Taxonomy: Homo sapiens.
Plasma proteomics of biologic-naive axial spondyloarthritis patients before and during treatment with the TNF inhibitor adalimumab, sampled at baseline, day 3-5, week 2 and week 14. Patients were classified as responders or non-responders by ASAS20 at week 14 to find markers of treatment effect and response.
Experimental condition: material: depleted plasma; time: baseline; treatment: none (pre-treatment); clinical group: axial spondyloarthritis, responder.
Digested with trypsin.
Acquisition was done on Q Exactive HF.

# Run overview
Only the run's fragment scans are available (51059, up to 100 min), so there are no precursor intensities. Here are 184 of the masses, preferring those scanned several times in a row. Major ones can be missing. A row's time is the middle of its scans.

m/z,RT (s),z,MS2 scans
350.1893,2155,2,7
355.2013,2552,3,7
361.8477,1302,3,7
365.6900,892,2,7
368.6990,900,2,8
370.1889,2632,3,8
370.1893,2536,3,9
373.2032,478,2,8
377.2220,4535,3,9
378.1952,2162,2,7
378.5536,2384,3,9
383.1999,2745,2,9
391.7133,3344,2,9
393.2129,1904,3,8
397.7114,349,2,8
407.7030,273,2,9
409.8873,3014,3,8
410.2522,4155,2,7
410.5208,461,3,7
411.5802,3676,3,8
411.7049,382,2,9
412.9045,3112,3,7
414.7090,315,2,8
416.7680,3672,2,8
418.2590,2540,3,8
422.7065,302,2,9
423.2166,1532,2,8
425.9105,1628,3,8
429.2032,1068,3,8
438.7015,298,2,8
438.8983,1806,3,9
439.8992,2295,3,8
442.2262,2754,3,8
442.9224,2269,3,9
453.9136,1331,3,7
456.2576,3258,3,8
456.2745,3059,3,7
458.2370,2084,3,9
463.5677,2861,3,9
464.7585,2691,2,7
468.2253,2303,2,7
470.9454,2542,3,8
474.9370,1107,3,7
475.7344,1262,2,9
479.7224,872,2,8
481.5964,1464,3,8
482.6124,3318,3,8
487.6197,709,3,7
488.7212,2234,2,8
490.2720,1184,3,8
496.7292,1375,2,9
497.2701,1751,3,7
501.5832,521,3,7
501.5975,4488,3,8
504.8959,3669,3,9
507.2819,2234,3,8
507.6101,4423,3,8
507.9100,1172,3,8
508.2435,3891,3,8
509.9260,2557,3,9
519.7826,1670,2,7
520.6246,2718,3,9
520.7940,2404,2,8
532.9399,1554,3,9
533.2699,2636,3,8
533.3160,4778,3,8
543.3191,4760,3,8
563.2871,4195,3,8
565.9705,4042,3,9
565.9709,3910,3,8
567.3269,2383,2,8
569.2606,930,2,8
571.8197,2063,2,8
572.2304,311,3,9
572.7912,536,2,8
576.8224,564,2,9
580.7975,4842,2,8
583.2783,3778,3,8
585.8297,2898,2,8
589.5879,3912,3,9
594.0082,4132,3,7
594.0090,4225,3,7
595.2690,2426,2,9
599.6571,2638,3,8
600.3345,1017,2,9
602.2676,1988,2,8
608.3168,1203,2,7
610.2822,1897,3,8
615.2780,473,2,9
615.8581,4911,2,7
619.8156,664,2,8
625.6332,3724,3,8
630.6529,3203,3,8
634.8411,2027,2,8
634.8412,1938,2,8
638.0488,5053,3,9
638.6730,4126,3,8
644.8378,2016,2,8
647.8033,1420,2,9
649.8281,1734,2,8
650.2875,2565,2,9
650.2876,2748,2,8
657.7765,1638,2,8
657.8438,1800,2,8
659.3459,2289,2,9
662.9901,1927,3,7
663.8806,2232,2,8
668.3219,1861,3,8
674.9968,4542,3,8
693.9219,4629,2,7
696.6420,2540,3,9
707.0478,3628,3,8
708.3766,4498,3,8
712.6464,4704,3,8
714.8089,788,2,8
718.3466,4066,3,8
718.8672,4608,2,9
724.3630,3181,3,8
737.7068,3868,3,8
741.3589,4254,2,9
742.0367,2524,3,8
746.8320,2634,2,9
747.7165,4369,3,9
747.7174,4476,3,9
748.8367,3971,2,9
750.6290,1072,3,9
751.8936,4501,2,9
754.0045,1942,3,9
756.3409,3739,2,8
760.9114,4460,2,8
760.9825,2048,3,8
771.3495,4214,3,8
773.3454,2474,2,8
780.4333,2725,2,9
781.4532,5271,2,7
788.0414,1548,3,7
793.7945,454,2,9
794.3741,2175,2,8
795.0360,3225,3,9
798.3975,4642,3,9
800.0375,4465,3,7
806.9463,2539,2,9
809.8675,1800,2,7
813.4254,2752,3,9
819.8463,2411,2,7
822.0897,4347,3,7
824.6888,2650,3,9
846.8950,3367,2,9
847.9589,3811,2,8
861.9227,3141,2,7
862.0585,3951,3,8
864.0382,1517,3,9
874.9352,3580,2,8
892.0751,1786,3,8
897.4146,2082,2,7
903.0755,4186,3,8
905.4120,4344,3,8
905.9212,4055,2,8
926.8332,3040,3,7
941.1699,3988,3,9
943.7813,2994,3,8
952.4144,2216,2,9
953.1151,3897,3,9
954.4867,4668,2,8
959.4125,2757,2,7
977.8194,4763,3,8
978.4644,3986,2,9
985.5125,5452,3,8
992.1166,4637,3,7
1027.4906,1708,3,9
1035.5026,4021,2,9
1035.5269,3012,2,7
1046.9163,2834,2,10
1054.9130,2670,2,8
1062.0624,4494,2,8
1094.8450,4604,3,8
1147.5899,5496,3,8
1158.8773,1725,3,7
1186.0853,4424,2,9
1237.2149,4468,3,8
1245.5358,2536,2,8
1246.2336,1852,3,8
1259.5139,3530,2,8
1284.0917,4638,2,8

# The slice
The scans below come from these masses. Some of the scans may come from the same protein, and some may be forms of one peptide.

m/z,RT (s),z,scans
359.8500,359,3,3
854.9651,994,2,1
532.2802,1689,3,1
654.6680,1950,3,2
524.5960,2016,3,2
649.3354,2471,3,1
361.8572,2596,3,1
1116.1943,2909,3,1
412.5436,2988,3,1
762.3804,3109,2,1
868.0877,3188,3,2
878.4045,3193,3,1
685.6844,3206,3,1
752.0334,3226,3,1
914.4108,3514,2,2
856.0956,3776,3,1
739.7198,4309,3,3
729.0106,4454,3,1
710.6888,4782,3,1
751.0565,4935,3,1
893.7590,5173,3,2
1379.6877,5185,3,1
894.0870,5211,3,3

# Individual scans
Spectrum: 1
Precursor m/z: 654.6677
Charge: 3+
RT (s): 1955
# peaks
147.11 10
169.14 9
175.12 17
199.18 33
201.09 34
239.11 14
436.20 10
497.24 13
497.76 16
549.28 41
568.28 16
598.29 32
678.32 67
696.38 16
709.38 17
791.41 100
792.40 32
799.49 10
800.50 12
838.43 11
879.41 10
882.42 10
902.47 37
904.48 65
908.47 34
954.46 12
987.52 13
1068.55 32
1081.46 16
Matched peaks:
* 175.12 = y(1)
* 436.20 = y(3)
* 549.28 = y(4)
* 678.32 = y(5)
* 791.41 = y(6)
* 904.48 = y(7)
* 497.24 = b(4)
* 568.28 = b(5)
* 696.38 = b(6)
* 792.40 = b(7)-H2O
Top hit: RPQDAKNTM[Oxidation]ILEIC[Carbamidomethyl]TR
Reliability: 99%
Alternative assignments: -
From: Complement C3 (C3, P01024)

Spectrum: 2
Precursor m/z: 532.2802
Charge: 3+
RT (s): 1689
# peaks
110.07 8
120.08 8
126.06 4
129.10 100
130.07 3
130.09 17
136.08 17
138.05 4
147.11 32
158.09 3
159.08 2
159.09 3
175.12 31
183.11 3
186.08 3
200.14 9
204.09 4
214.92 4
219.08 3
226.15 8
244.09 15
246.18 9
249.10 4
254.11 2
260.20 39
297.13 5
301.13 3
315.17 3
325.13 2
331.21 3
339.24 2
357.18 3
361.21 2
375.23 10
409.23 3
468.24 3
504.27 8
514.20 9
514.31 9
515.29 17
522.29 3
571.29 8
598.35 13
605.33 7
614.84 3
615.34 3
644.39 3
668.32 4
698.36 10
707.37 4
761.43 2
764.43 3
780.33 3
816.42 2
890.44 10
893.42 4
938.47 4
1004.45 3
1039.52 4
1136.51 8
Matched peaks:
* 147.11 = y(1)
* 260.20 = y(2)
* 522.29 = y(4)
* 764.43 = y(6)
* 938.47 = y(7)
* 1039.52 = y(8)
* 698.36 = y(11)^2
* 200.14 = b(2)
* 315.17 = b(3)
* 668.32 = b(11)^2
* 129.10 = y(1)-H2O
* 130.09 = y(1)-NH3
* 504.27 = y(4)-H2O
* 183.11 = b(2)-NH3
* 357.18 = internal-DQL
* 120.08 = Imm-F
Top hit: AKDQLTC[Propionamide]NKFDLK
Reliability: 90%
Alternative assignments: -
From: Complement C3 (C3, P01024)

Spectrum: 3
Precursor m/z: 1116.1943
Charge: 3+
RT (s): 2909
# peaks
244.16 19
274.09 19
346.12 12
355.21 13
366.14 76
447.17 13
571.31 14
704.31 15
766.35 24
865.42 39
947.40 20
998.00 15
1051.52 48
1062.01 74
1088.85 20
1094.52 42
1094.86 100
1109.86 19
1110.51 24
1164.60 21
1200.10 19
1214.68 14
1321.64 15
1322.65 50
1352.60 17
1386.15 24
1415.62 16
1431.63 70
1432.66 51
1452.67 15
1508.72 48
Matched peaks:
* 355.21 = y(3)
* 766.35 = y(6)
* 865.42 = y(7)
* 1051.52 = y(9)
* 1164.60 = y(10)
* 1322.65 = y(12)
* 1508.72 = y(14)
* 998.00 = y(19)^2
* 1200.10 = y(23)^2
* 1321.64 = y(25)^2
* 1386.15 = y(26)^2
* 346.12 = b(3)
* 447.17 = b(4)
* 704.31 = b(6)
* 947.40 = b(8)
* 1452.67 = b(13)
* 1109.86 = precursor-H2O^3
Top hit: SEETKENEGFTVTAEGKGQ[Deamidated]GTLSVVTM[Oxidation]YHAK isolated at M+1
Reliability: 90%
Alternative assignments: -
From: Complement C3 (C3, P01024)

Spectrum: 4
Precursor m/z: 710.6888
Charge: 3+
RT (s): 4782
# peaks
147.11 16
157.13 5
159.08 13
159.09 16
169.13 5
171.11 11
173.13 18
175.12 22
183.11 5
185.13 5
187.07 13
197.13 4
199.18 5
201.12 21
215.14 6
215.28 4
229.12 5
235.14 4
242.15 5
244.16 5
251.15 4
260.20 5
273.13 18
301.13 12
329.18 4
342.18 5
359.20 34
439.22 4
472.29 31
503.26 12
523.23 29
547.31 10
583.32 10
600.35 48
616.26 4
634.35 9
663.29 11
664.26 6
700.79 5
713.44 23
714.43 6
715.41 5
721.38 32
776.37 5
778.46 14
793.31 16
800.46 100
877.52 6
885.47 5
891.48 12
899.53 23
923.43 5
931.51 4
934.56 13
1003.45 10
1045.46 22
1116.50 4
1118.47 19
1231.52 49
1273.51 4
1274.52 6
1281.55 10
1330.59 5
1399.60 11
Matched peaks:
* 175.12 = y(1)
* 359.20 = y(3)
* 472.29 = y(4)
* 600.35 = y(5)
* 713.44 = y(6)
* 800.46 = y(7)
* 899.53 = y(8)
* 187.07 = b(2)
* 664.26 = b(6)
* 793.31 = b(7)
* 1116.50 = b(10)
* 1231.52 = b(11)
* 616.26 = b(11)^2
* 1330.59 = b(12)
* 342.18 = y(3)-NH3
* 583.32 = y(5)-NH3
* 1399.60 = b(13)-H2O
* 700.79 = b(13)-NH3^2
* 159.08 = a(2)
* 173.13 = internal-SL-CO
* 183.11 = internal-SL-H2O
* 201.12 = internal-SL
* 229.12 = internal-LD
* 242.15 = internal-LQ
* 329.18 = internal-SLQ
* 439.22 = internal-LN[Ammonia-loss]LD
Top hit: DAPDHQELN[Ammonia-loss]LDVSLQLPSR
Reliability: 70%
Alternative assignments: -
From: Complement C3 (C3, P01024), if the peptide is right

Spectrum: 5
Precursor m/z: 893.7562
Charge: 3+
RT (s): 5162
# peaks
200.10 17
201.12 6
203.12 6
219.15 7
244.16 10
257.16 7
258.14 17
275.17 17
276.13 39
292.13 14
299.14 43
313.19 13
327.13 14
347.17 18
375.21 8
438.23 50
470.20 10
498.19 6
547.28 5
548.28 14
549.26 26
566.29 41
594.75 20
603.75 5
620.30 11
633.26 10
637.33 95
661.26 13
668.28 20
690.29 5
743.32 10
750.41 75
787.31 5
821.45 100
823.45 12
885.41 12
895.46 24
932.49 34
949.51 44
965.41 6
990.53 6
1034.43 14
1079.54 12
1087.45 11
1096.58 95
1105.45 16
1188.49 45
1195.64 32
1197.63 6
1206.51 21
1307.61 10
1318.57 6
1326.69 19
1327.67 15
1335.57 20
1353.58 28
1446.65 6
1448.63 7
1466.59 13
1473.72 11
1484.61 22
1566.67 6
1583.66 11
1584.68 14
Matched peaks:
* 275.17 = y(2)
* 438.23 = y(3)
* 566.29 = y(4)
* 637.33 = y(5)
* 750.41 = y(6)
* 821.45 = y(7)
* 949.51 = y(8)
* 1096.58 = y(9)
* 1195.64 = y(10)
* 1326.69 = y(11)
* 327.13 = b(2)
* 498.19 = b(5)
* 661.26 = b(6)
* 1034.43 = b(10)
* 1105.45 = b(11)
* 1206.51 = b(12)
* 1353.58 = b(13)
* 1484.61 = b(14)
* 1583.66 = b(15)
* 257.16 = y(2)-H2O
* 258.14 = y(2)-NH3
* 548.28 = y(4)-H2O
* 549.26 = y(4)-NH3
* 620.30 = y(5)-NH3
* 932.49 = y(8)-NH3
* 1079.54 = y(9)-NH3
* 787.31 = b(8)-H2O
* 1087.45 = b(11)-H2O
* 1188.49 = b(12)-H2O
* 1335.57 = b(13)-H2O
* 1466.59 = b(14)-H2O
* 1566.67 = b(15)-NH3
* 299.14 = a(2)
* 470.20 = a(5)
* 633.26 = a(6)
* 200.10 = internal-QA
* 276.13 = internal-FQ
* 292.13 = internal-QY
* 313.19 = internal-QAL
* 347.17 = internal-FQA
Top hit: YYGGGYGSTQATFMVFQALAQYQK
Reliability: 99%
Alternative assignments: -
From: Complement C3 (C3, P01024)

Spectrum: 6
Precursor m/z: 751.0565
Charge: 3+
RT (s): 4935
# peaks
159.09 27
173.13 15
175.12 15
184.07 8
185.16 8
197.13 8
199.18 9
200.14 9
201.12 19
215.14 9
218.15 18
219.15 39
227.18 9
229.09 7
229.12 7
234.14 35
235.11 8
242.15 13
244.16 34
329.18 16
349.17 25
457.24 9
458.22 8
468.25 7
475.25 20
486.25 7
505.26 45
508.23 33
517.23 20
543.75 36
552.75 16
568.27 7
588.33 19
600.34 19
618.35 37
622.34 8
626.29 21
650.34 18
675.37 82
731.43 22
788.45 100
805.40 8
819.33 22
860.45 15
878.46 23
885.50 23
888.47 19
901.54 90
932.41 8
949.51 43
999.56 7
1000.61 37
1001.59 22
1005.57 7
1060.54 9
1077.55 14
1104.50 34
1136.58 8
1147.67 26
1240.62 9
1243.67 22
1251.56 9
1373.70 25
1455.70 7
Matched peaks:
* 218.15 = y(2)
* 475.25 = y(4)
* 588.33 = y(5)
* 675.37 = y(6)
* 788.45 = y(7)
* 901.54 = y(8)
* 1000.61 = y(9)
* 1147.67 = y(10)
* 229.09 = b(2)
* 819.33 = b(7)
* 932.41 = b(8)
* 517.23 = b(9)^2
* 1104.50 = b(10)
* 552.75 = b(10)^2
* 1251.56 = b(11)
* 626.29 = b(11)^2
* 200.14 = y(2)-H2O
* 201.12 = y(2)-NH3
* 329.18 = y(3)-H2O
* 457.24 = y(4)-H2O
* 458.22 = y(4)-NH3
* 1060.54 = y(19)-NH3^2
* 235.11 = b(4)-NH3^2
* 508.23 = b(9)-H2O^2
* 543.75 = b(10)-H2O^2
* 197.13 = internal-LT-H2O
* 199.18 = internal-LI-CO
* 215.14 = internal-LT
* 227.18 = internal-LI
* 242.15 = internal-LQ
Top hit: NNEKDM[Oxidation]ALTAFVLISLQEAK
Reliability: 99%
Alternative assignments: -
From: Complement C3 (C3, P01024)

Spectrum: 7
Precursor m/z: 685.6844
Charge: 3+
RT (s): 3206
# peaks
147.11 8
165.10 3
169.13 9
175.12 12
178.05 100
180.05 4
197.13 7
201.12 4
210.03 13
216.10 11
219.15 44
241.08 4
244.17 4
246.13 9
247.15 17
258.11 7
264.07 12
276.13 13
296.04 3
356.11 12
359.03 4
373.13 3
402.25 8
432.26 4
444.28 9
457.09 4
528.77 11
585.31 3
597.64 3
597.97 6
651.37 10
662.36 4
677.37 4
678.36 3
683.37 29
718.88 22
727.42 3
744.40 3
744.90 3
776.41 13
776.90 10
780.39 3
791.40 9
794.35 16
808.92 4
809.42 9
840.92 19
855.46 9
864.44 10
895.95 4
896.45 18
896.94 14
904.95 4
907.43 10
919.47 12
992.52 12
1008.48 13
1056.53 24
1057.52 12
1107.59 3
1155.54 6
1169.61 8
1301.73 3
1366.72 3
Matched peaks:
* 175.12 = y(1)
* 402.25 = y(4)
* 662.36 = y(6)
* 791.40 = y(7)
* 919.47 = y(8)
* 1056.53 = y(9)
* 528.77 = y(9)^2
* 1169.61 = y(10)
* 585.31 = y(10)^2
* 683.37 = y(12)^2
* 718.88 = y(13)^2
* 776.41 = y(14)^2
* 840.92 = y(15)^2
* 904.95 = y(16)^2
* 247.15 = b(2)
* 855.46 = y(8)-CH4SO
* 992.52 = y(9)-CH4SO
* 1301.73 = y(12)-CH4SO
* 651.37 = y(12)-CH4SO^2
* 744.40 = y(14)-CH4SO^2
* 808.92 = y(15)-CH4SO^2
* 895.95 = y(16)-H2O^2
* 896.45 = y(16)-NH3^2
* 219.15 = a(2)
* 373.13 = internal-QED
* 744.90 = y(14)-CH4SO^2 iso1
Top hit: VFQEDAPVIHQEM[Oxidation]IGGLR
Reliability: 99%
Alternative assignments: -
From: Complement C3 (C3, P01024)

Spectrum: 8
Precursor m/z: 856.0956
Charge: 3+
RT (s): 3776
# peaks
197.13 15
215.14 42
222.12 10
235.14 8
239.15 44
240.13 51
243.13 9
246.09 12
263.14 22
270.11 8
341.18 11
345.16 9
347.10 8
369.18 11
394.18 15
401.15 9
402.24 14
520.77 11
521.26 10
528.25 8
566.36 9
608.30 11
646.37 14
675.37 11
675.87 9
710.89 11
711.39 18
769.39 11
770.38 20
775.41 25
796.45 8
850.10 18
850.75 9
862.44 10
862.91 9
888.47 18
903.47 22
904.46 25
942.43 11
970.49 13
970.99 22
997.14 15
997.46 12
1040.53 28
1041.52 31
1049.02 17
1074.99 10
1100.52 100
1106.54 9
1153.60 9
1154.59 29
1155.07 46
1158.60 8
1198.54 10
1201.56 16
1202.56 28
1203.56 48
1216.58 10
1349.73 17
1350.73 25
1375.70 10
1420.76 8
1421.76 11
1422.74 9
Matched peaks:
* 402.24 = y(4)
* 646.37 = y(6)
* 775.41 = y(7)
* 904.46 = y(8)
* 1041.52 = y(9)
* 521.26 = y(9)^2
* 1154.59 = y(10)
* 1350.73 = y(12)
* 675.87 = y(12)^2
* 1421.76 = y(13)
* 711.39 = y(13)^2
* 970.99 = y(17)^2
* 1049.02 = y(19)^2
* 1106.54 = y(20)^2
* 1155.07 = y(21)^2
* 770.38 = y(21)^3
* 1040.53 = y(19)-NH3^2
* 239.15 = b(2)-H2O
* 240.13 = b(2)-NH3
* 608.30 = b(6)-NH3
* 1198.54 = b(11)-NH3
* 850.10 = precursor-NH3^3
* 197.13 = internal-PV
* 270.11 = internal-PDG
* 369.18 = internal-PDGV
Top hit: QKPDGVFQEDAPVIHQ[Deamidated]EMIGGLR isolated at M+1
Reliability: 75%
Alternative assignments: Q[Deamidated]KPDGVFQEDAPVIHQ[Deamidated]EMIGGLR, 15%
From: Complement C3 (C3, P01024)

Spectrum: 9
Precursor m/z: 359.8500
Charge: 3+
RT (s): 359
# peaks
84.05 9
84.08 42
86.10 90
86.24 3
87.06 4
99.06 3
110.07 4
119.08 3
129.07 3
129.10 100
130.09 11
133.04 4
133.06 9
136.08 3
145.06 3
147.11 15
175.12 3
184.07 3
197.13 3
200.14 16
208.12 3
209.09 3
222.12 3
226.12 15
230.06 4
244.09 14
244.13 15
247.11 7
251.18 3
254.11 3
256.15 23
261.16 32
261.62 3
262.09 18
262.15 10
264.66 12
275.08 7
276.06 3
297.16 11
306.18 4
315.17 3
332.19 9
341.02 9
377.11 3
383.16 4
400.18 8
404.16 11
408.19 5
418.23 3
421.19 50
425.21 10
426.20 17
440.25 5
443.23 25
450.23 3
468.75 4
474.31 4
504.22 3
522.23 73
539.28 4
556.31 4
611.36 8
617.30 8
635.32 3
Against scan 2, the neutral mass is about 517.29 Da lighter. Shared peaks include scan 2's b(2), b(3) and y(1). Moved by the same mass: that scan's y(7) to 421.19 (y(3) here), y(8) to 522.23 (y(4) here).
Matched peaks:
* 147.11 = y(1)
* 261.16 = y(2)
* 421.19 = y(3)
* 522.23 = y(4)
* 261.62 = y(4)^2
* 635.32 = y(5)
* 200.14 = b(2)
* 315.17 = b(3)
* 443.23 = b(4)
* 222.12 = b(4)^2
* 556.31 = b(5)
* 129.10 = y(1)-H2O
* 130.09 = y(1)-NH3
* 244.13 = y(2)-NH3
* 404.16 = y(3)-NH3
* 504.22 = y(4)-H2O
* 297.16 = b(3)-H2O
* 425.21 = b(4)-H2O
* 426.20 = b(4)-NH3
* 539.28 = b(5)-NH3
* 244.09 = internal-DQ
* 262.09 = internal-TC[Carbamidomethyl]
* 275.08 = internal-C[Carbamidomethyl]N
* 84.05 = Imm-Q-NH3
* 84.08 = Imm-K-NH3
* 86.10 = Imm-L/I
* 87.06 = Imm-N
* 133.04 = Imm-C(cam)
Top hit: AKDQLTC[Carbamidomethyl]NK
Reliability: 99%
Alternative assignments: -
From: Complement C3 (C3, P01024)

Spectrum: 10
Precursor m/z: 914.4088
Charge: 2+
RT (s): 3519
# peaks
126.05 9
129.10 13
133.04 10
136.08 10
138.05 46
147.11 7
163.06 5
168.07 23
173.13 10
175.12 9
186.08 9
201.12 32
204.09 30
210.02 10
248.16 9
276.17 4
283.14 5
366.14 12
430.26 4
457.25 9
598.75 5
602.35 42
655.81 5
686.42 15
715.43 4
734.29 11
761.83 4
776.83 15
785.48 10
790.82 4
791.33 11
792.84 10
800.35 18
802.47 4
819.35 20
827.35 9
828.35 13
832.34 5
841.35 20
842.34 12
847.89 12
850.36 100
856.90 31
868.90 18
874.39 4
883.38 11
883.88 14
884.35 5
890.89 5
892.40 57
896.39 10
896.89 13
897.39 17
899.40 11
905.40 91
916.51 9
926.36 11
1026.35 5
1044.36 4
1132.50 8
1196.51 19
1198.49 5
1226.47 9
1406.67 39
Matched peaks:
* 147.11 = y(1)
* 248.16 = y(2)
* 602.35 = y(6)
* 715.43 = y(7)
* 802.47 = y(8)
* 916.51 = y(9)
* 800.35 = y(14)^2
* 856.90 = y(15)^2
* 1026.35 = b(8)
* 1226.47 = b(10)
* 129.10 = y(1)-H2O
* 430.26 = y(4)-H2O
* 847.89 = y(15)-H2O^2
* 201.12 = a(2)
* 905.40 = precursor-H2O^2
* 133.04 = Imm-C(cam)
Top hit: DIC[Carbamidomethyl]EEQVNSLPGSITK plus a calcium ion in place of two protons (+37.947 Da), site not determined
Reliability: 90%
Alternative assignments: -
From: Complement C3 (C3, P01024)

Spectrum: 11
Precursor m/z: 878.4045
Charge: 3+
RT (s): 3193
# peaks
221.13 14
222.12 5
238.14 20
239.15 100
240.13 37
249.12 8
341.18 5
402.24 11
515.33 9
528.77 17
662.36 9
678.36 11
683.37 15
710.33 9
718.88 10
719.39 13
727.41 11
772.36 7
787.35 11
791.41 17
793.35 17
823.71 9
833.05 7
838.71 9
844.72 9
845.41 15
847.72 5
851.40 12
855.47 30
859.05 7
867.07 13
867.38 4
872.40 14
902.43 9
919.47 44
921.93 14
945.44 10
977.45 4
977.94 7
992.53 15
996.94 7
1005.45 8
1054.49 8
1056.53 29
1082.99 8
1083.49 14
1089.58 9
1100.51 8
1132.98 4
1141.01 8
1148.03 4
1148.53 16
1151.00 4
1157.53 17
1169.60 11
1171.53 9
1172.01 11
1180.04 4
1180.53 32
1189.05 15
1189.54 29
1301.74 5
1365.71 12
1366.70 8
Against scan 7, the neutral mass is about 578.16 Da heavier. Shared peaks include scan 7's y(6), y(7), y(8), y(9), y(9)^2, y(10), y(12)^2 and y(13)^2.
Matched peaks:
* 402.24 = y(4)
* 515.33 = y(5)
* 662.36 = y(6)
* 791.41 = y(7)
* 919.47 = y(8)
* 1056.53 = y(9)
* 528.77 = y(9)^2
* 1169.60 = y(10)
* 1365.71 = y(12)
* 683.37 = y(12)^2
* 718.88 = y(13)^2
* 867.38 = y(15)^2
* 1054.49 = y(18)^2
* 1082.99 = y(19)^2
* 727.41 = y(7)-CH4SO
* 855.47 = y(8)-CH4SO
* 902.43 = y(8)-NH3
* 992.53 = y(9)-CH4SO
* 1301.74 = y(12)-CH4SO
* 1180.04 = y(21)-H2O^2
* 1180.53 = y(21)-NH3^2
* 239.15 = b(2)-H2O
* 240.13 = b(2)-NH3
* 872.40 = precursor-H2O^3
* 341.18 = internal-KPD
* 719.39 = y(13)^2 iso1
* 1083.49 = y(19)^2 iso1
Top hit: QKPDGVFQEDAPVIHQEM[Oxidation]IGGLR plus an iron(III) ion in place of three protons (+52.911 Da), site not determined
Reliability: 90%
Alternative assignments: -
From: Complement C3 (C3, P01024)

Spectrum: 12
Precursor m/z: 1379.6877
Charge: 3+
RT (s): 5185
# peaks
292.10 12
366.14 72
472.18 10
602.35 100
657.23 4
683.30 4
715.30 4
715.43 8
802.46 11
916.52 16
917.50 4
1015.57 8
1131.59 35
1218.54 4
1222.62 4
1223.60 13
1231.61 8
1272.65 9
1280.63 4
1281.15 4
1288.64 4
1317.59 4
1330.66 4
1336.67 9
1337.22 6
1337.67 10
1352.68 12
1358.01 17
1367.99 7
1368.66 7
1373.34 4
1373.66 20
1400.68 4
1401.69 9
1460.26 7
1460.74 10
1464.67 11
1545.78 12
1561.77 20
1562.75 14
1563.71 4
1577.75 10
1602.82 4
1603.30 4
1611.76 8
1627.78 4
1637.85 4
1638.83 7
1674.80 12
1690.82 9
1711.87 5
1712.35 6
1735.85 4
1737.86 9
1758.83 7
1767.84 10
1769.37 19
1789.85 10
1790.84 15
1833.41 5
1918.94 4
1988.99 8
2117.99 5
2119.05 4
Matched peaks:
* 602.35 = y(6)
* 715.43 = y(7)
* 802.46 = y(8)
* 916.52 = y(9)
* 1015.57 = y(10)
* 1272.65 = y(12)
* 1401.69 = y(13)
* 1561.77 = y(14)
* 1674.80 = y(15)
* 1789.85 = y(16)
* 1988.99 = y(18)
* 2117.99 = y(19)
* 1280.63 = y(23)^2
* 1460.26 = y(26)^2
* 1602.82 = y(29)^2
* 1711.87 = y(31)^2
* 1769.37 = y(32)^2
* 1833.41 = y(33)^2
* 472.18 = b(4)
* 715.30 = b(6)
* 1218.54 = b(11)
* 683.30 = b(12)^2
* 1464.67 = b(13)
* 1577.75 = b(14)
* 1690.82 = b(15)
* 1288.64 = b(23)^2
* 1368.66 = b(24)^2
* 1400.68 = b(13)-CH4SO
* 1223.60 = b(22)-NH3^2
* 1373.66 = precursor-H2O^3
* 1790.84 = y(16) iso1
Top hit: NNNEKDM[Oxidation]ALTAFVLISLQ[Deamidated]EAKDIC[Carbamidomethyl]EEQVNSLPGSITK
Reliability: 40%
Alternative assignments: NNNEKDM[Oxidation]ALTAFVLISLQEAKDIC[Carbamidomethyl]EEQVNSLPGSITK isolated at M+1, 40%; NNNEKDM[Oxidation]ALTAFVLISLQEAKDIC[Carbamidomethyl]EEQ[Deamidated]VNSLPGSITK, 10%
From: Complement C3 (C3, P01024)

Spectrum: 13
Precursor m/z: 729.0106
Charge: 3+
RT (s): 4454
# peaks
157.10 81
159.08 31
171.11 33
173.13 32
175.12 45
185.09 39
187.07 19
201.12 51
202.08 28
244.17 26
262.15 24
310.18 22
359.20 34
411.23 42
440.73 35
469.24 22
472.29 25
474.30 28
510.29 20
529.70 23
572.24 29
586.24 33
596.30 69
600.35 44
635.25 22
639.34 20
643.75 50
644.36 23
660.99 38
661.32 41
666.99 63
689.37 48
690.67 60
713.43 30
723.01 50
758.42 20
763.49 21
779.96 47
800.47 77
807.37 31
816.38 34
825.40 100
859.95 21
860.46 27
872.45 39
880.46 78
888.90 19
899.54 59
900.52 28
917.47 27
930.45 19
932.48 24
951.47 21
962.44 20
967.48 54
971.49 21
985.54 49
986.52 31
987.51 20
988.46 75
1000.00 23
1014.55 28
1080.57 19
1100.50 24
Matched peaks:
* 175.12 = y(1)
* 262.15 = y(2)
* 359.20 = y(3)
* 472.29 = y(4)
* 600.35 = y(5)
* 713.43 = y(6)
* 800.47 = y(7)
* 899.54 = y(8)
* 1014.55 = y(9)
* 825.40 = y(14)^2
* 951.47 = y(16)^2
* 1000.00 = y(17)^2
* 666.99 = y(17)^3
* 690.67 = y(18)^3
* 187.07 = b(2)
* 529.70 = b(9)^2
* 586.24 = b(10)^2
* 643.75 = b(11)^2
* 962.44 = b(17)^2
* 635.25 = b(11)-NH3^2
* 159.08 = a(2)
* 723.01 = precursor-H2O^3
Top hit: DAPDHQELNLDVSLQLPSR + a calcium ion in place of two protons (+37.947 Da) (site open)
Reliability: 90%
Alternative assignments: -
From: Complement C3 (C3, P01024)

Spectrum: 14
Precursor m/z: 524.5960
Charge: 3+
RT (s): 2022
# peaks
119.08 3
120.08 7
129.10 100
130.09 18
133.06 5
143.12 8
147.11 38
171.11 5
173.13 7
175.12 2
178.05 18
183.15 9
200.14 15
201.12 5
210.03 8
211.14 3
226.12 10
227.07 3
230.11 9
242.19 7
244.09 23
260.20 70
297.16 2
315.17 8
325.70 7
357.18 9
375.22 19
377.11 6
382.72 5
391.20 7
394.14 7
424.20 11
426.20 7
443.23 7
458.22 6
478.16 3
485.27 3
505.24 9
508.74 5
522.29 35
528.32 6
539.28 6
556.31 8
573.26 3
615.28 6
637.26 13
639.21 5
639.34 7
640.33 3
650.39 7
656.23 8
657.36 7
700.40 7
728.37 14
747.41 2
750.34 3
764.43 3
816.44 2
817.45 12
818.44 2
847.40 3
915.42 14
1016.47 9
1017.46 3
Against scan 2, this peptide measures about 23.05 Da lighter. Shared peaks include that scan's b(2), b(3), y(1), y(2), y(4) and y(6). Moved by the same mass: scan 2's y(7) to 915.42, y(8) to 1016.47.
Matched peaks:
* 147.11 = y(1)
* 260.20 = y(2)
* 375.22 = y(3)
* 522.29 = y(4)
* 650.39 = y(5)
* 325.70 = y(5)^2
* 764.43 = y(6)
* 382.72 = y(6)^2
* 915.42 = y(7)
* 458.22 = y(7)^2
* 1016.47 = y(8)
* 508.74 = y(8)^2
* 200.14 = b(2)
* 315.17 = b(3)
* 443.23 = b(4)
* 556.31 = b(5)
* 657.36 = b(6)
* 129.10 = y(1)-H2O
* 130.09 = y(1)-NH3
* 242.19 = y(2)-H2O
* 747.41 = y(6)-NH3
* 297.16 = b(3)-H2O
* 426.20 = b(4)-NH3
* 539.28 = b(5)-NH3
* 639.34 = b(6)-H2O
* 640.33 = b(6)-NH3
* 528.32 = a(5)
* 244.09 = internal-DQ
* 357.18 = internal-DQL
* 391.20 = internal-KFD
* 394.14 = internal-C[Trioxidation]NK
* 485.27 = internal-KDQL
* 120.08 = Imm-F
Top hit: AKDQLTC[Trioxidation]NKFDLK
Reliability: 90%
Alternative assignments: -
From: Complement C3 (C3, P01024)

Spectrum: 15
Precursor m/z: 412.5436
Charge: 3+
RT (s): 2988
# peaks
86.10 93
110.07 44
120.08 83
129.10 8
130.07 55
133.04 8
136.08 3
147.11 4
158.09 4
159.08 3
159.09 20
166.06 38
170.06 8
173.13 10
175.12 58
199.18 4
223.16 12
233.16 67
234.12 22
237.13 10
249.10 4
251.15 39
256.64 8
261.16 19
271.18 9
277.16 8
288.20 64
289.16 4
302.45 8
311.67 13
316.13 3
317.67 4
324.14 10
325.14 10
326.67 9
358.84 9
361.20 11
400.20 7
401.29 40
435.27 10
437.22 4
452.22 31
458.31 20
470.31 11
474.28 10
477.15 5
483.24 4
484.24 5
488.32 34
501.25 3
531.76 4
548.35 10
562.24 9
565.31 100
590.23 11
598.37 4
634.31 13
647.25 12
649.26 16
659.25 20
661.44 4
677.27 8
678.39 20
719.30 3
Matched peaks:
* 175.12 = y(1)
* 288.20 = y(2)
* 401.29 = y(3)
* 488.32 = y(4)
* 400.20 = y(7)^2
* 251.15 = b(2)
* 590.23 = b(4)
* 677.27 = b(5)
* 158.09 = y(1)-NH3
* 271.18 = y(2)-NH3
* 470.31 = y(4)-H2O
* 484.24 = y(8)-H2O^2
* 659.25 = b(5)-H2O
* 223.16 = a(2)
* 562.24 = a(4)
* 159.08 = internal-SA
* 324.14 = internal-HW
* 477.15 = internal-HWE[Cation:Al]
* 86.10 = Imm-L/I
* 110.07 = Imm-H
* 159.09 = Imm-W
Top hit: IHWESASLLR plus an aluminium ion in place of three protons (+23.958 Da), site not determined
Reliability: 90%
Alternative assignments: -
From: Complement C3 (C3, P01024)

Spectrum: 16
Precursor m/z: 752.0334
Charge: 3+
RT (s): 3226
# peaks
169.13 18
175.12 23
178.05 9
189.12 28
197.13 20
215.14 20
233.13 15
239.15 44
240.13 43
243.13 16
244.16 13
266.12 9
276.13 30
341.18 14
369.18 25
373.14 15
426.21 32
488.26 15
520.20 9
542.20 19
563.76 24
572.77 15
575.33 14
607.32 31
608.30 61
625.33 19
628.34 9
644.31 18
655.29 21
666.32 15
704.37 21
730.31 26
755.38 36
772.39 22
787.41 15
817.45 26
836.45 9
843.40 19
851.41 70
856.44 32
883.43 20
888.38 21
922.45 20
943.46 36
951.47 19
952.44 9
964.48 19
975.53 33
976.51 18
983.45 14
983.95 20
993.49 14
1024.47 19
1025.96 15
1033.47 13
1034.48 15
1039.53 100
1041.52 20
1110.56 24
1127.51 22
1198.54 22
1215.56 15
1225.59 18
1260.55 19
Matched peaks:
* 189.12 = y(2)
* 730.31 = y(6)
* 843.40 = y(7)
* 1039.53 = y(9)
* 1110.56 = y(10)
* 1225.59 = y(11)
* 625.33 = b(6)
* 772.39 = b(7)
* 572.77 = b(10)^2
* 1215.56 = b(11)
* 666.32 = y(6)-CH4SO
* 975.53 = y(9)-CH4SO
* 239.15 = b(2)-H2O
* 240.13 = b(2)-NH3
* 607.32 = b(6)-H2O
* 608.30 = b(6)-NH3
* 755.38 = b(7)-NH3
* 883.43 = b(8)-NH3
* 1127.51 = b(10)-NH3
* 563.76 = b(10)-H2O^2
* 1198.54 = b(11)-NH3
* 951.47 = b(17)-NH3^2
* 1024.47 = b(18)-H2O^2
* 169.13 = internal-PV-CO
* 197.13 = internal-PV
* 266.12 = internal-HQ
* 276.13 = internal-FQ
* 341.18 = internal-KPD
* 369.18 = internal-PDGV
* 373.14 = internal-QED
* 520.20 = internal-FQED
* 542.20 = internal-HQEM[Oxidation]
* 575.33 = internal-PVIHQ
* 704.37 = internal-PVIHQE
Top hit: QKPDGVFQEDAPVIHQEM[Oxidation]IG
Reliability: 85%
Alternative assignments: -
From: Complement C3 (C3, P01024)

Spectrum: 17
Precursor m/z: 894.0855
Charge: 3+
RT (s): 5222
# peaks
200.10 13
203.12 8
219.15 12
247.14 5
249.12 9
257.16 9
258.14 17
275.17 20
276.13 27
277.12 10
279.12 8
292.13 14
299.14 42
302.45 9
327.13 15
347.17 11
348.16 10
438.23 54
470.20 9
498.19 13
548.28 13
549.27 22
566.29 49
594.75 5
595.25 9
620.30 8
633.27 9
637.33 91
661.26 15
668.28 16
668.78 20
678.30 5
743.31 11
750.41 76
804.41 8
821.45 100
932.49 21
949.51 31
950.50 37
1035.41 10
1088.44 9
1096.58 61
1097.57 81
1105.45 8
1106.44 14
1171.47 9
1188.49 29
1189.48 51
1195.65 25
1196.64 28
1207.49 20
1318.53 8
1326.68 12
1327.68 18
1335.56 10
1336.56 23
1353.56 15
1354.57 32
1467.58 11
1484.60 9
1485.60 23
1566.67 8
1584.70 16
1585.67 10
Relative to scan 5, this peptide measures about 0.99 Da heavier. Recurring here: scan 5's y(4), y(5), y(6), y(7), y(8), y(9), y(10) and y(11). Moved by the same mass: scan 5's b(10) to 1035.41, b(11) to 1106.44, b(12) to 1207.49, b(13) to 1354.57, b(14) to 1485.60.
Matched peaks:
* 275.17 = y(2)
* 438.23 = y(3)
* 566.29 = y(4)
* 637.33 = y(5)
* 750.41 = y(6)
* 821.45 = y(7)
* 949.51 = y(8)
* 1096.58 = y(9)
* 1195.65 = y(10)
* 1326.68 = y(11)
* 327.13 = b(2)
* 498.19 = b(5)
* 661.26 = b(6)
* 1035.41 = b(10)
* 1106.44 = b(11)
* 1207.49 = b(12)
* 1354.57 = b(13)
* 1485.60 = b(14)
* 257.16 = y(2)-H2O
* 258.14 = y(2)-NH3
* 548.28 = y(4)-H2O
* 549.27 = y(4)-NH3
* 620.30 = y(5)-NH3
* 932.49 = y(8)-NH3
* 1088.44 = b(11)-H2O
* 1189.48 = b(12)-H2O
* 1336.56 = b(13)-H2O
* 1467.58 = b(14)-H2O
* 1566.67 = b(15)-H2O
* 299.14 = a(2)
* 470.20 = a(5)
* 633.27 = a(6)
* 200.10 = internal-QA
* 219.15 = internal-VF-CO
* 247.14 = internal-VF
* 249.12 = internal-TF
* 276.13 = internal-FQ
* 279.12 = internal-FM
* 292.13 = internal-QY
* 347.17 = internal-FQA
* 1327.68 = y(11) iso1
Top hit: YYGGGYGSTQ[Deamidated]ATFMVFQALAQYQK
Reliability: 95%
Alternative assignments: -
From: Complement C3 (C3, P01024)

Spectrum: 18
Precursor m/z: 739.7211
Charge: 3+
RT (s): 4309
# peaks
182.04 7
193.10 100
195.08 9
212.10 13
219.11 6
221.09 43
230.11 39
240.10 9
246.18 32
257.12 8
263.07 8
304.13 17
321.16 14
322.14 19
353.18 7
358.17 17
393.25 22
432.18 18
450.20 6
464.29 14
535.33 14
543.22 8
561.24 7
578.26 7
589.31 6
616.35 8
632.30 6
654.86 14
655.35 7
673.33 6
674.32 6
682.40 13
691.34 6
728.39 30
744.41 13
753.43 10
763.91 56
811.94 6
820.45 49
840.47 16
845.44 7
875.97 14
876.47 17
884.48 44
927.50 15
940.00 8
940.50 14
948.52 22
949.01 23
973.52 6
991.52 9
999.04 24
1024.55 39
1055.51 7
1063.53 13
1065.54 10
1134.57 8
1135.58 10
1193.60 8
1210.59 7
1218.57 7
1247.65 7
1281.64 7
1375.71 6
Matched peaks:
* 246.18 = y(2)
* 393.25 = y(3)
* 464.29 = y(4)
* 535.33 = y(5)
* 682.40 = y(6)
* 753.43 = y(7)
* 840.47 = y(8)
* 927.50 = y(9)
* 1024.55 = y(10)
* 654.86 = y(12)^2
* 728.39 = y(13)^2
* 763.91 = y(14)^2
* 820.45 = y(15)^2
* 884.48 = y(16)^2
* 948.52 = y(17)^2
* 999.04 = y(18)^2
* 221.09 = b(2)
* 322.14 = b(3)
* 450.20 = b(4)
* 578.26 = b(5)
* 691.34 = b(6)
* 1065.54 = b(9)
* 1193.60 = b(10)
* 1134.57 = y(11)-H2O
* 1135.58 = y(11)-NH3
* 811.94 = y(15)-NH3^2
* 875.97 = y(16)-NH3^2
* 940.00 = y(17)-NH3^2
* 304.13 = b(3)-H2O
* 432.18 = b(4)-H2O
* 561.24 = b(5)-NH3
* 673.33 = b(6)-H2O
* 674.32 = b(6)-NH3
* 193.10 = a(2)
* 212.10 = internal-TQ-H2O
* 219.11 = internal-AF
* 230.11 = internal-TQ
* 257.12 = internal-QQ
* 358.17 = internal-TQQ
* 876.47 = y(16)-NH3^2 iso1
* 940.50 = y(17)-NH3^2 iso1
Top hit: GYTQQLAFRQPSSAFAAFVK
Reliability: 99%
Alternative assignments: -
From: Complement C3 (C3, P01024)

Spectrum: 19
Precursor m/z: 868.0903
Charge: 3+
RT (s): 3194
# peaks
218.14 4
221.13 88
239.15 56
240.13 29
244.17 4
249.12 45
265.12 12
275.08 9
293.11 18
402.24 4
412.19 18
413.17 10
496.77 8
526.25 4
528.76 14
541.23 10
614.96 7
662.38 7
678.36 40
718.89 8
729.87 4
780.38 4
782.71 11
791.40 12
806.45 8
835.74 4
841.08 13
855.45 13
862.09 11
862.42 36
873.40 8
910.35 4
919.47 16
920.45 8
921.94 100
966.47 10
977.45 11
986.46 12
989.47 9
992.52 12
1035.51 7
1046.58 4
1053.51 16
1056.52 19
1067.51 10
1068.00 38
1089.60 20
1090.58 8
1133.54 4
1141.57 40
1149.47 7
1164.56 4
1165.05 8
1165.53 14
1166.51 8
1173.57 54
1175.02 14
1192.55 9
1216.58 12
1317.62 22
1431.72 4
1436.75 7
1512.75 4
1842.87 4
Matched peaks:
* 402.24 = y(4)
* 662.38 = y(6)
* 791.40 = y(7)
* 919.47 = y(8)
* 1056.52 = y(9)
* 528.76 = y(9)^2
* 1436.75 = y(13)
* 718.89 = y(13)^2
* 989.47 = y(17)^2
* 1067.51 = y(19)^2
* 1173.57 = y(21)^2
* 782.71 = y(21)^3
* 526.25 = b(9)^2
* 1166.51 = b(10)
* 992.52 = y(9)-CH4SO
* 496.77 = y(9)-CH4SO^2
* 1035.51 = y(19)-CH4SO^2
* 1164.56 = y(21)-H2O^2
* 1165.05 = y(21)-NH3^2
* 239.15 = b(2)-H2O
* 240.13 = b(2)-NH3
* 1149.47 = b(10)-NH3
* 862.09 = precursor-H2O^3
* 862.42 = precursor-NH3^3
Top hit: QKPDGVFQEDAPVIHQEM[Oxidation]IGGLR plus a sodium ion in place of a proton (+21.982 Da), site not determined
Reliability: 40%
Alternative assignments: -
From: Complement C3 (C3, P01024), if the peptide is right

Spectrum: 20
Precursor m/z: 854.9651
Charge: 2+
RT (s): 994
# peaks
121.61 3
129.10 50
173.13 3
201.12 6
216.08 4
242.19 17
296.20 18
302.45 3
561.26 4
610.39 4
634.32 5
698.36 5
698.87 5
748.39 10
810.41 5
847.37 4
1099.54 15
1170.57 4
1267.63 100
Matched peaks:
* 1099.54 = y(9)
* 1170.57 = y(10)
* 1267.63 = y(11)
* 634.32 = y(11)^2
* 698.36 = y(12)^2
* 201.12 = b(2)
* 610.39 = b(6)
* 296.20 = b(3)-H2O
* 173.13 = a(2)
* 242.19 = internal-IK
Top hit: VTIKPAPETEKRPQD
Reliability: 90%
Alternative assignments: -
From: Complement C3 (C3, P01024)

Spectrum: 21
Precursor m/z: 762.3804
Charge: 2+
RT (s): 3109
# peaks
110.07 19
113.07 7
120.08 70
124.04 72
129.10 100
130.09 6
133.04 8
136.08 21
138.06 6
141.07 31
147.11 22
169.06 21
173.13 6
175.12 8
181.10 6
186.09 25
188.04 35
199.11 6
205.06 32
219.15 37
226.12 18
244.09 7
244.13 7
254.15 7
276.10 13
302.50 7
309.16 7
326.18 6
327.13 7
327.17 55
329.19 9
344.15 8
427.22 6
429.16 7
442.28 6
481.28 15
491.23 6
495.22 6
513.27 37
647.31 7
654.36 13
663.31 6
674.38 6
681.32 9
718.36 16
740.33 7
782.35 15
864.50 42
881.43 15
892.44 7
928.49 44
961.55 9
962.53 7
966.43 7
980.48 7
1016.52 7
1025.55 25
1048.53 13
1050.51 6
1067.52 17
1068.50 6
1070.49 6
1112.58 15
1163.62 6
Matched peaks:
* 147.11 = y(1)
* 782.35 = y(6)
* 881.43 = y(7)
* 980.48 = y(8)
* 1067.52 = y(9)
* 186.09 = b(2)
* 344.15 = b(4)
* 129.10 = y(1)-H2O
* 130.09 = y(1)-NH3
* 1050.51 = y(9)-NH3
* 169.06 = b(2)-NH3
* 327.13 = b(4)-NH3
* 110.07 = Imm-H
* 136.08 = Imm-Y
Top hit: GQGTLSVVTM[Oxidation]YH[Oxidation]AK
Reliability: 70%
Alternative assignments: -
From: Complement C3 (C3, P01024), if the peptide is right

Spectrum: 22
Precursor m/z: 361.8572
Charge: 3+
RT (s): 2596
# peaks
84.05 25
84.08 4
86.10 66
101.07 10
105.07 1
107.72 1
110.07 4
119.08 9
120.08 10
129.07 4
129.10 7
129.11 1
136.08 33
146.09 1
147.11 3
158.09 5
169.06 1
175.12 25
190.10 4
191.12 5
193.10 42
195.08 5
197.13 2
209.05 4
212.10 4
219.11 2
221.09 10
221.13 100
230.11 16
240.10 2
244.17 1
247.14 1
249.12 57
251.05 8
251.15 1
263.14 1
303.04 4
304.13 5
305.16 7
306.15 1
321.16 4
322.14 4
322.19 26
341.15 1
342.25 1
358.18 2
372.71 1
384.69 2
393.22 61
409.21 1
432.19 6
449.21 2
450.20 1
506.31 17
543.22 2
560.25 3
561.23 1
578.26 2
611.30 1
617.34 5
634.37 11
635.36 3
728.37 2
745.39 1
Compared with scan 18, the neutral mass is about 1133.59 Da lighter. Recurring here: that scan's b(2), b(3), b(4) and b(5).
Matched peaks:
* 175.12 = y(1)
* 322.19 = y(2)
* 393.22 = y(3)
* 506.31 = y(4)
* 634.37 = y(5)
* 221.09 = b(2)
* 322.14 = b(3)
* 450.20 = b(4)
* 578.26 = b(5)
* 158.09 = y(1)-NH3
* 305.16 = y(2)-NH3
* 617.34 = y(5)-NH3
* 745.39 = y(6)-NH3
* 304.13 = b(3)-H2O
* 432.19 = b(4)-H2O
* 560.25 = b(5)-H2O
* 561.23 = b(5)-NH3
* 193.10 = a(2)
* 191.12 = internal-AF-CO
* 212.10 = internal-TQ-H2O
* 219.11 = internal-AF
* 230.11 = internal-TQ
* 84.05 = Imm-Q-NH3
* 86.10 = Imm-L/I
* 101.07 = Imm-Q
* 120.08 = Imm-F
* 136.08 = Imm-Y
Top hit: GYTQQLAFR
Reliability: 99%
Alternative assignments: -
From: Complement C3 (C3, P01024)

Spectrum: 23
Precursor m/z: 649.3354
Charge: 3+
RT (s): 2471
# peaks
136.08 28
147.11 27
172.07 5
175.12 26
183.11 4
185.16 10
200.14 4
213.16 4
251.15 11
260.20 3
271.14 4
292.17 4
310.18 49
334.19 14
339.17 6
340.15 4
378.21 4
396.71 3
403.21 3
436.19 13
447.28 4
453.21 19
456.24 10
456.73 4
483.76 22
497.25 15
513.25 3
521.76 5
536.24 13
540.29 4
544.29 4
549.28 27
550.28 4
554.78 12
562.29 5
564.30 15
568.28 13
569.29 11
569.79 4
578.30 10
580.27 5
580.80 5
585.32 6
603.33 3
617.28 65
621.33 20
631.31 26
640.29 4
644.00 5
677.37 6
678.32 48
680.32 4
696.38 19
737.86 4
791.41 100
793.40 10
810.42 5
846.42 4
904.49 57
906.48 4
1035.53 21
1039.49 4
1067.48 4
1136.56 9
Relative to scan 1, this peptide measures about 16.00 Da lighter. Recurring here: scan 1's b(5), b(6), y(1), y(3), y(4), y(5), y(6) and y(7).
Matched peaks:
* 175.12 = y(1)
* 436.19 = y(3)
* 549.28 = y(4)
* 678.32 = y(5)
* 791.41 = y(6)
* 904.49 = y(7)
* 1035.53 = y(8)
* 1136.56 = y(9)
* 497.25 = b(4)
* 568.28 = b(5)
* 696.38 = b(6)
* 810.42 = b(7)
* 456.24 = b(8)^2
* 521.76 = b(9)^2
* 578.30 = b(10)^2
* 550.28 = b(5)-H2O
* 793.40 = b(7)-NH3
* 396.71 = b(7)-H2O^2
* 513.25 = b(9)-NH3^2
* 569.29 = b(10)-H2O^2
* 569.79 = b(10)-NH3^2
* 200.14 = internal-AK
Top hit: RPQDAKNTMILEIC[Carbamidomethyl]TR
Reliability: 99%
Alternative assignments: -
From: Complement C3 (C3, P01024)

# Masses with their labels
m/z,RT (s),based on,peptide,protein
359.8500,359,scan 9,AKDQLTC[Carbamidomethyl]NK,C3
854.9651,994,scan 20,VTIKPAPETEKRPQD,C3
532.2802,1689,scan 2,AKDQLTC[Propionamide]NKFDLK,C3
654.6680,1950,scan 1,RPQDAKNTM[Oxidation]ILEIC[Carbamidomethyl]TR,C3
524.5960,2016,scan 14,AKDQLTC[Trioxidation]NKFDLK,C3
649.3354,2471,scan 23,RPQDAKNTMILEIC[Carbamidomethyl]TR,C3
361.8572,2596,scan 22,GYTQQLAFR,C3
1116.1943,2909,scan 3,SEETKENEGFTVTAEGKGQ[Deamidated]GTLSVVTM[Oxidation]YHAK isolated at M+1,C3
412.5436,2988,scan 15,"IHWESASLLR, carrying an aluminium ion in place of three protons (+23.958 Da) at an undetermined site",C3
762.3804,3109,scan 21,GQGTLSVVTM[Oxidation]YH[Oxidation]AK (uncertain),"C3, if the peptide is right"
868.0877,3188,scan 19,"QKPDGVFQEDAPVIHQEM[Oxidation]IGGLR and a sodium ion in place of a proton (+21.982 Da), position not fixed by the fragments (only a guess)","C3, if the peptide is right"
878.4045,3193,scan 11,QKPDGVFQEDAPVIHQEM[Oxidation]IGGLR + an iron(III) ion in place of three protons (+52.911 Da) (site open),C3
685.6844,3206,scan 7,VFQEDAPVIHQEM[Oxidation]IGGLR,C3
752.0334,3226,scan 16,QKPDGVFQEDAPVIHQEM[Oxidation]IG,C3
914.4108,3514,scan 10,DIC[Carbamidomethyl]EEQVNSLPGSITK with a calcium ion in place of two protons (+37.947 Da) (unlocalised),C3
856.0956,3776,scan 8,QKPDGVFQEDAPVIHQ[Deamidated]EMIGGLR isolated at M+1 (uncertain),C3
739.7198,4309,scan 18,GYTQQLAFRQPSSAFAAFVK,C3
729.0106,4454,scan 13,"DAPDHQELNLDVSLQLPSR, carrying a calcium ion in place of two protons (+37.947 Da) at an undetermined site",C3
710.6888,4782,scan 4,DAPDHQELN[Ammonia-loss]LDVSLQLPSR (uncertain),"C3, if the peptide is right"
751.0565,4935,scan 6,NNEKDM[Oxidation]ALTAFVLISLQEAK,C3
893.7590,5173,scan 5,YYGGGYGSTQATFMVFQALAQYQK,C3
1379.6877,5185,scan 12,NNNEKDM[Oxidation]ALTAFVLISLQ[Deamidated]EAKDIC[Carbamidomethyl]EEQVNSLPGSITK (modification uncertain),C3
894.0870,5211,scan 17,YYGGGYGSTQ[Deamidated]ATFMVFQALAQYQK,C3

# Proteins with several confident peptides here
- Scans 1, 2, 3, 5, 6, 7, 8, 9, 10, 11, 12, 13, 14, 15, 16, 17, 18, 20, 22 and 23: 16 peptides of Complement C3 (C3, P01024). These scans cover residues 1052-1071, 1112-1171, 1261-1303 and 1311-1391 of its 1663 residues. Scans 4, 19 and 21 may belong here too.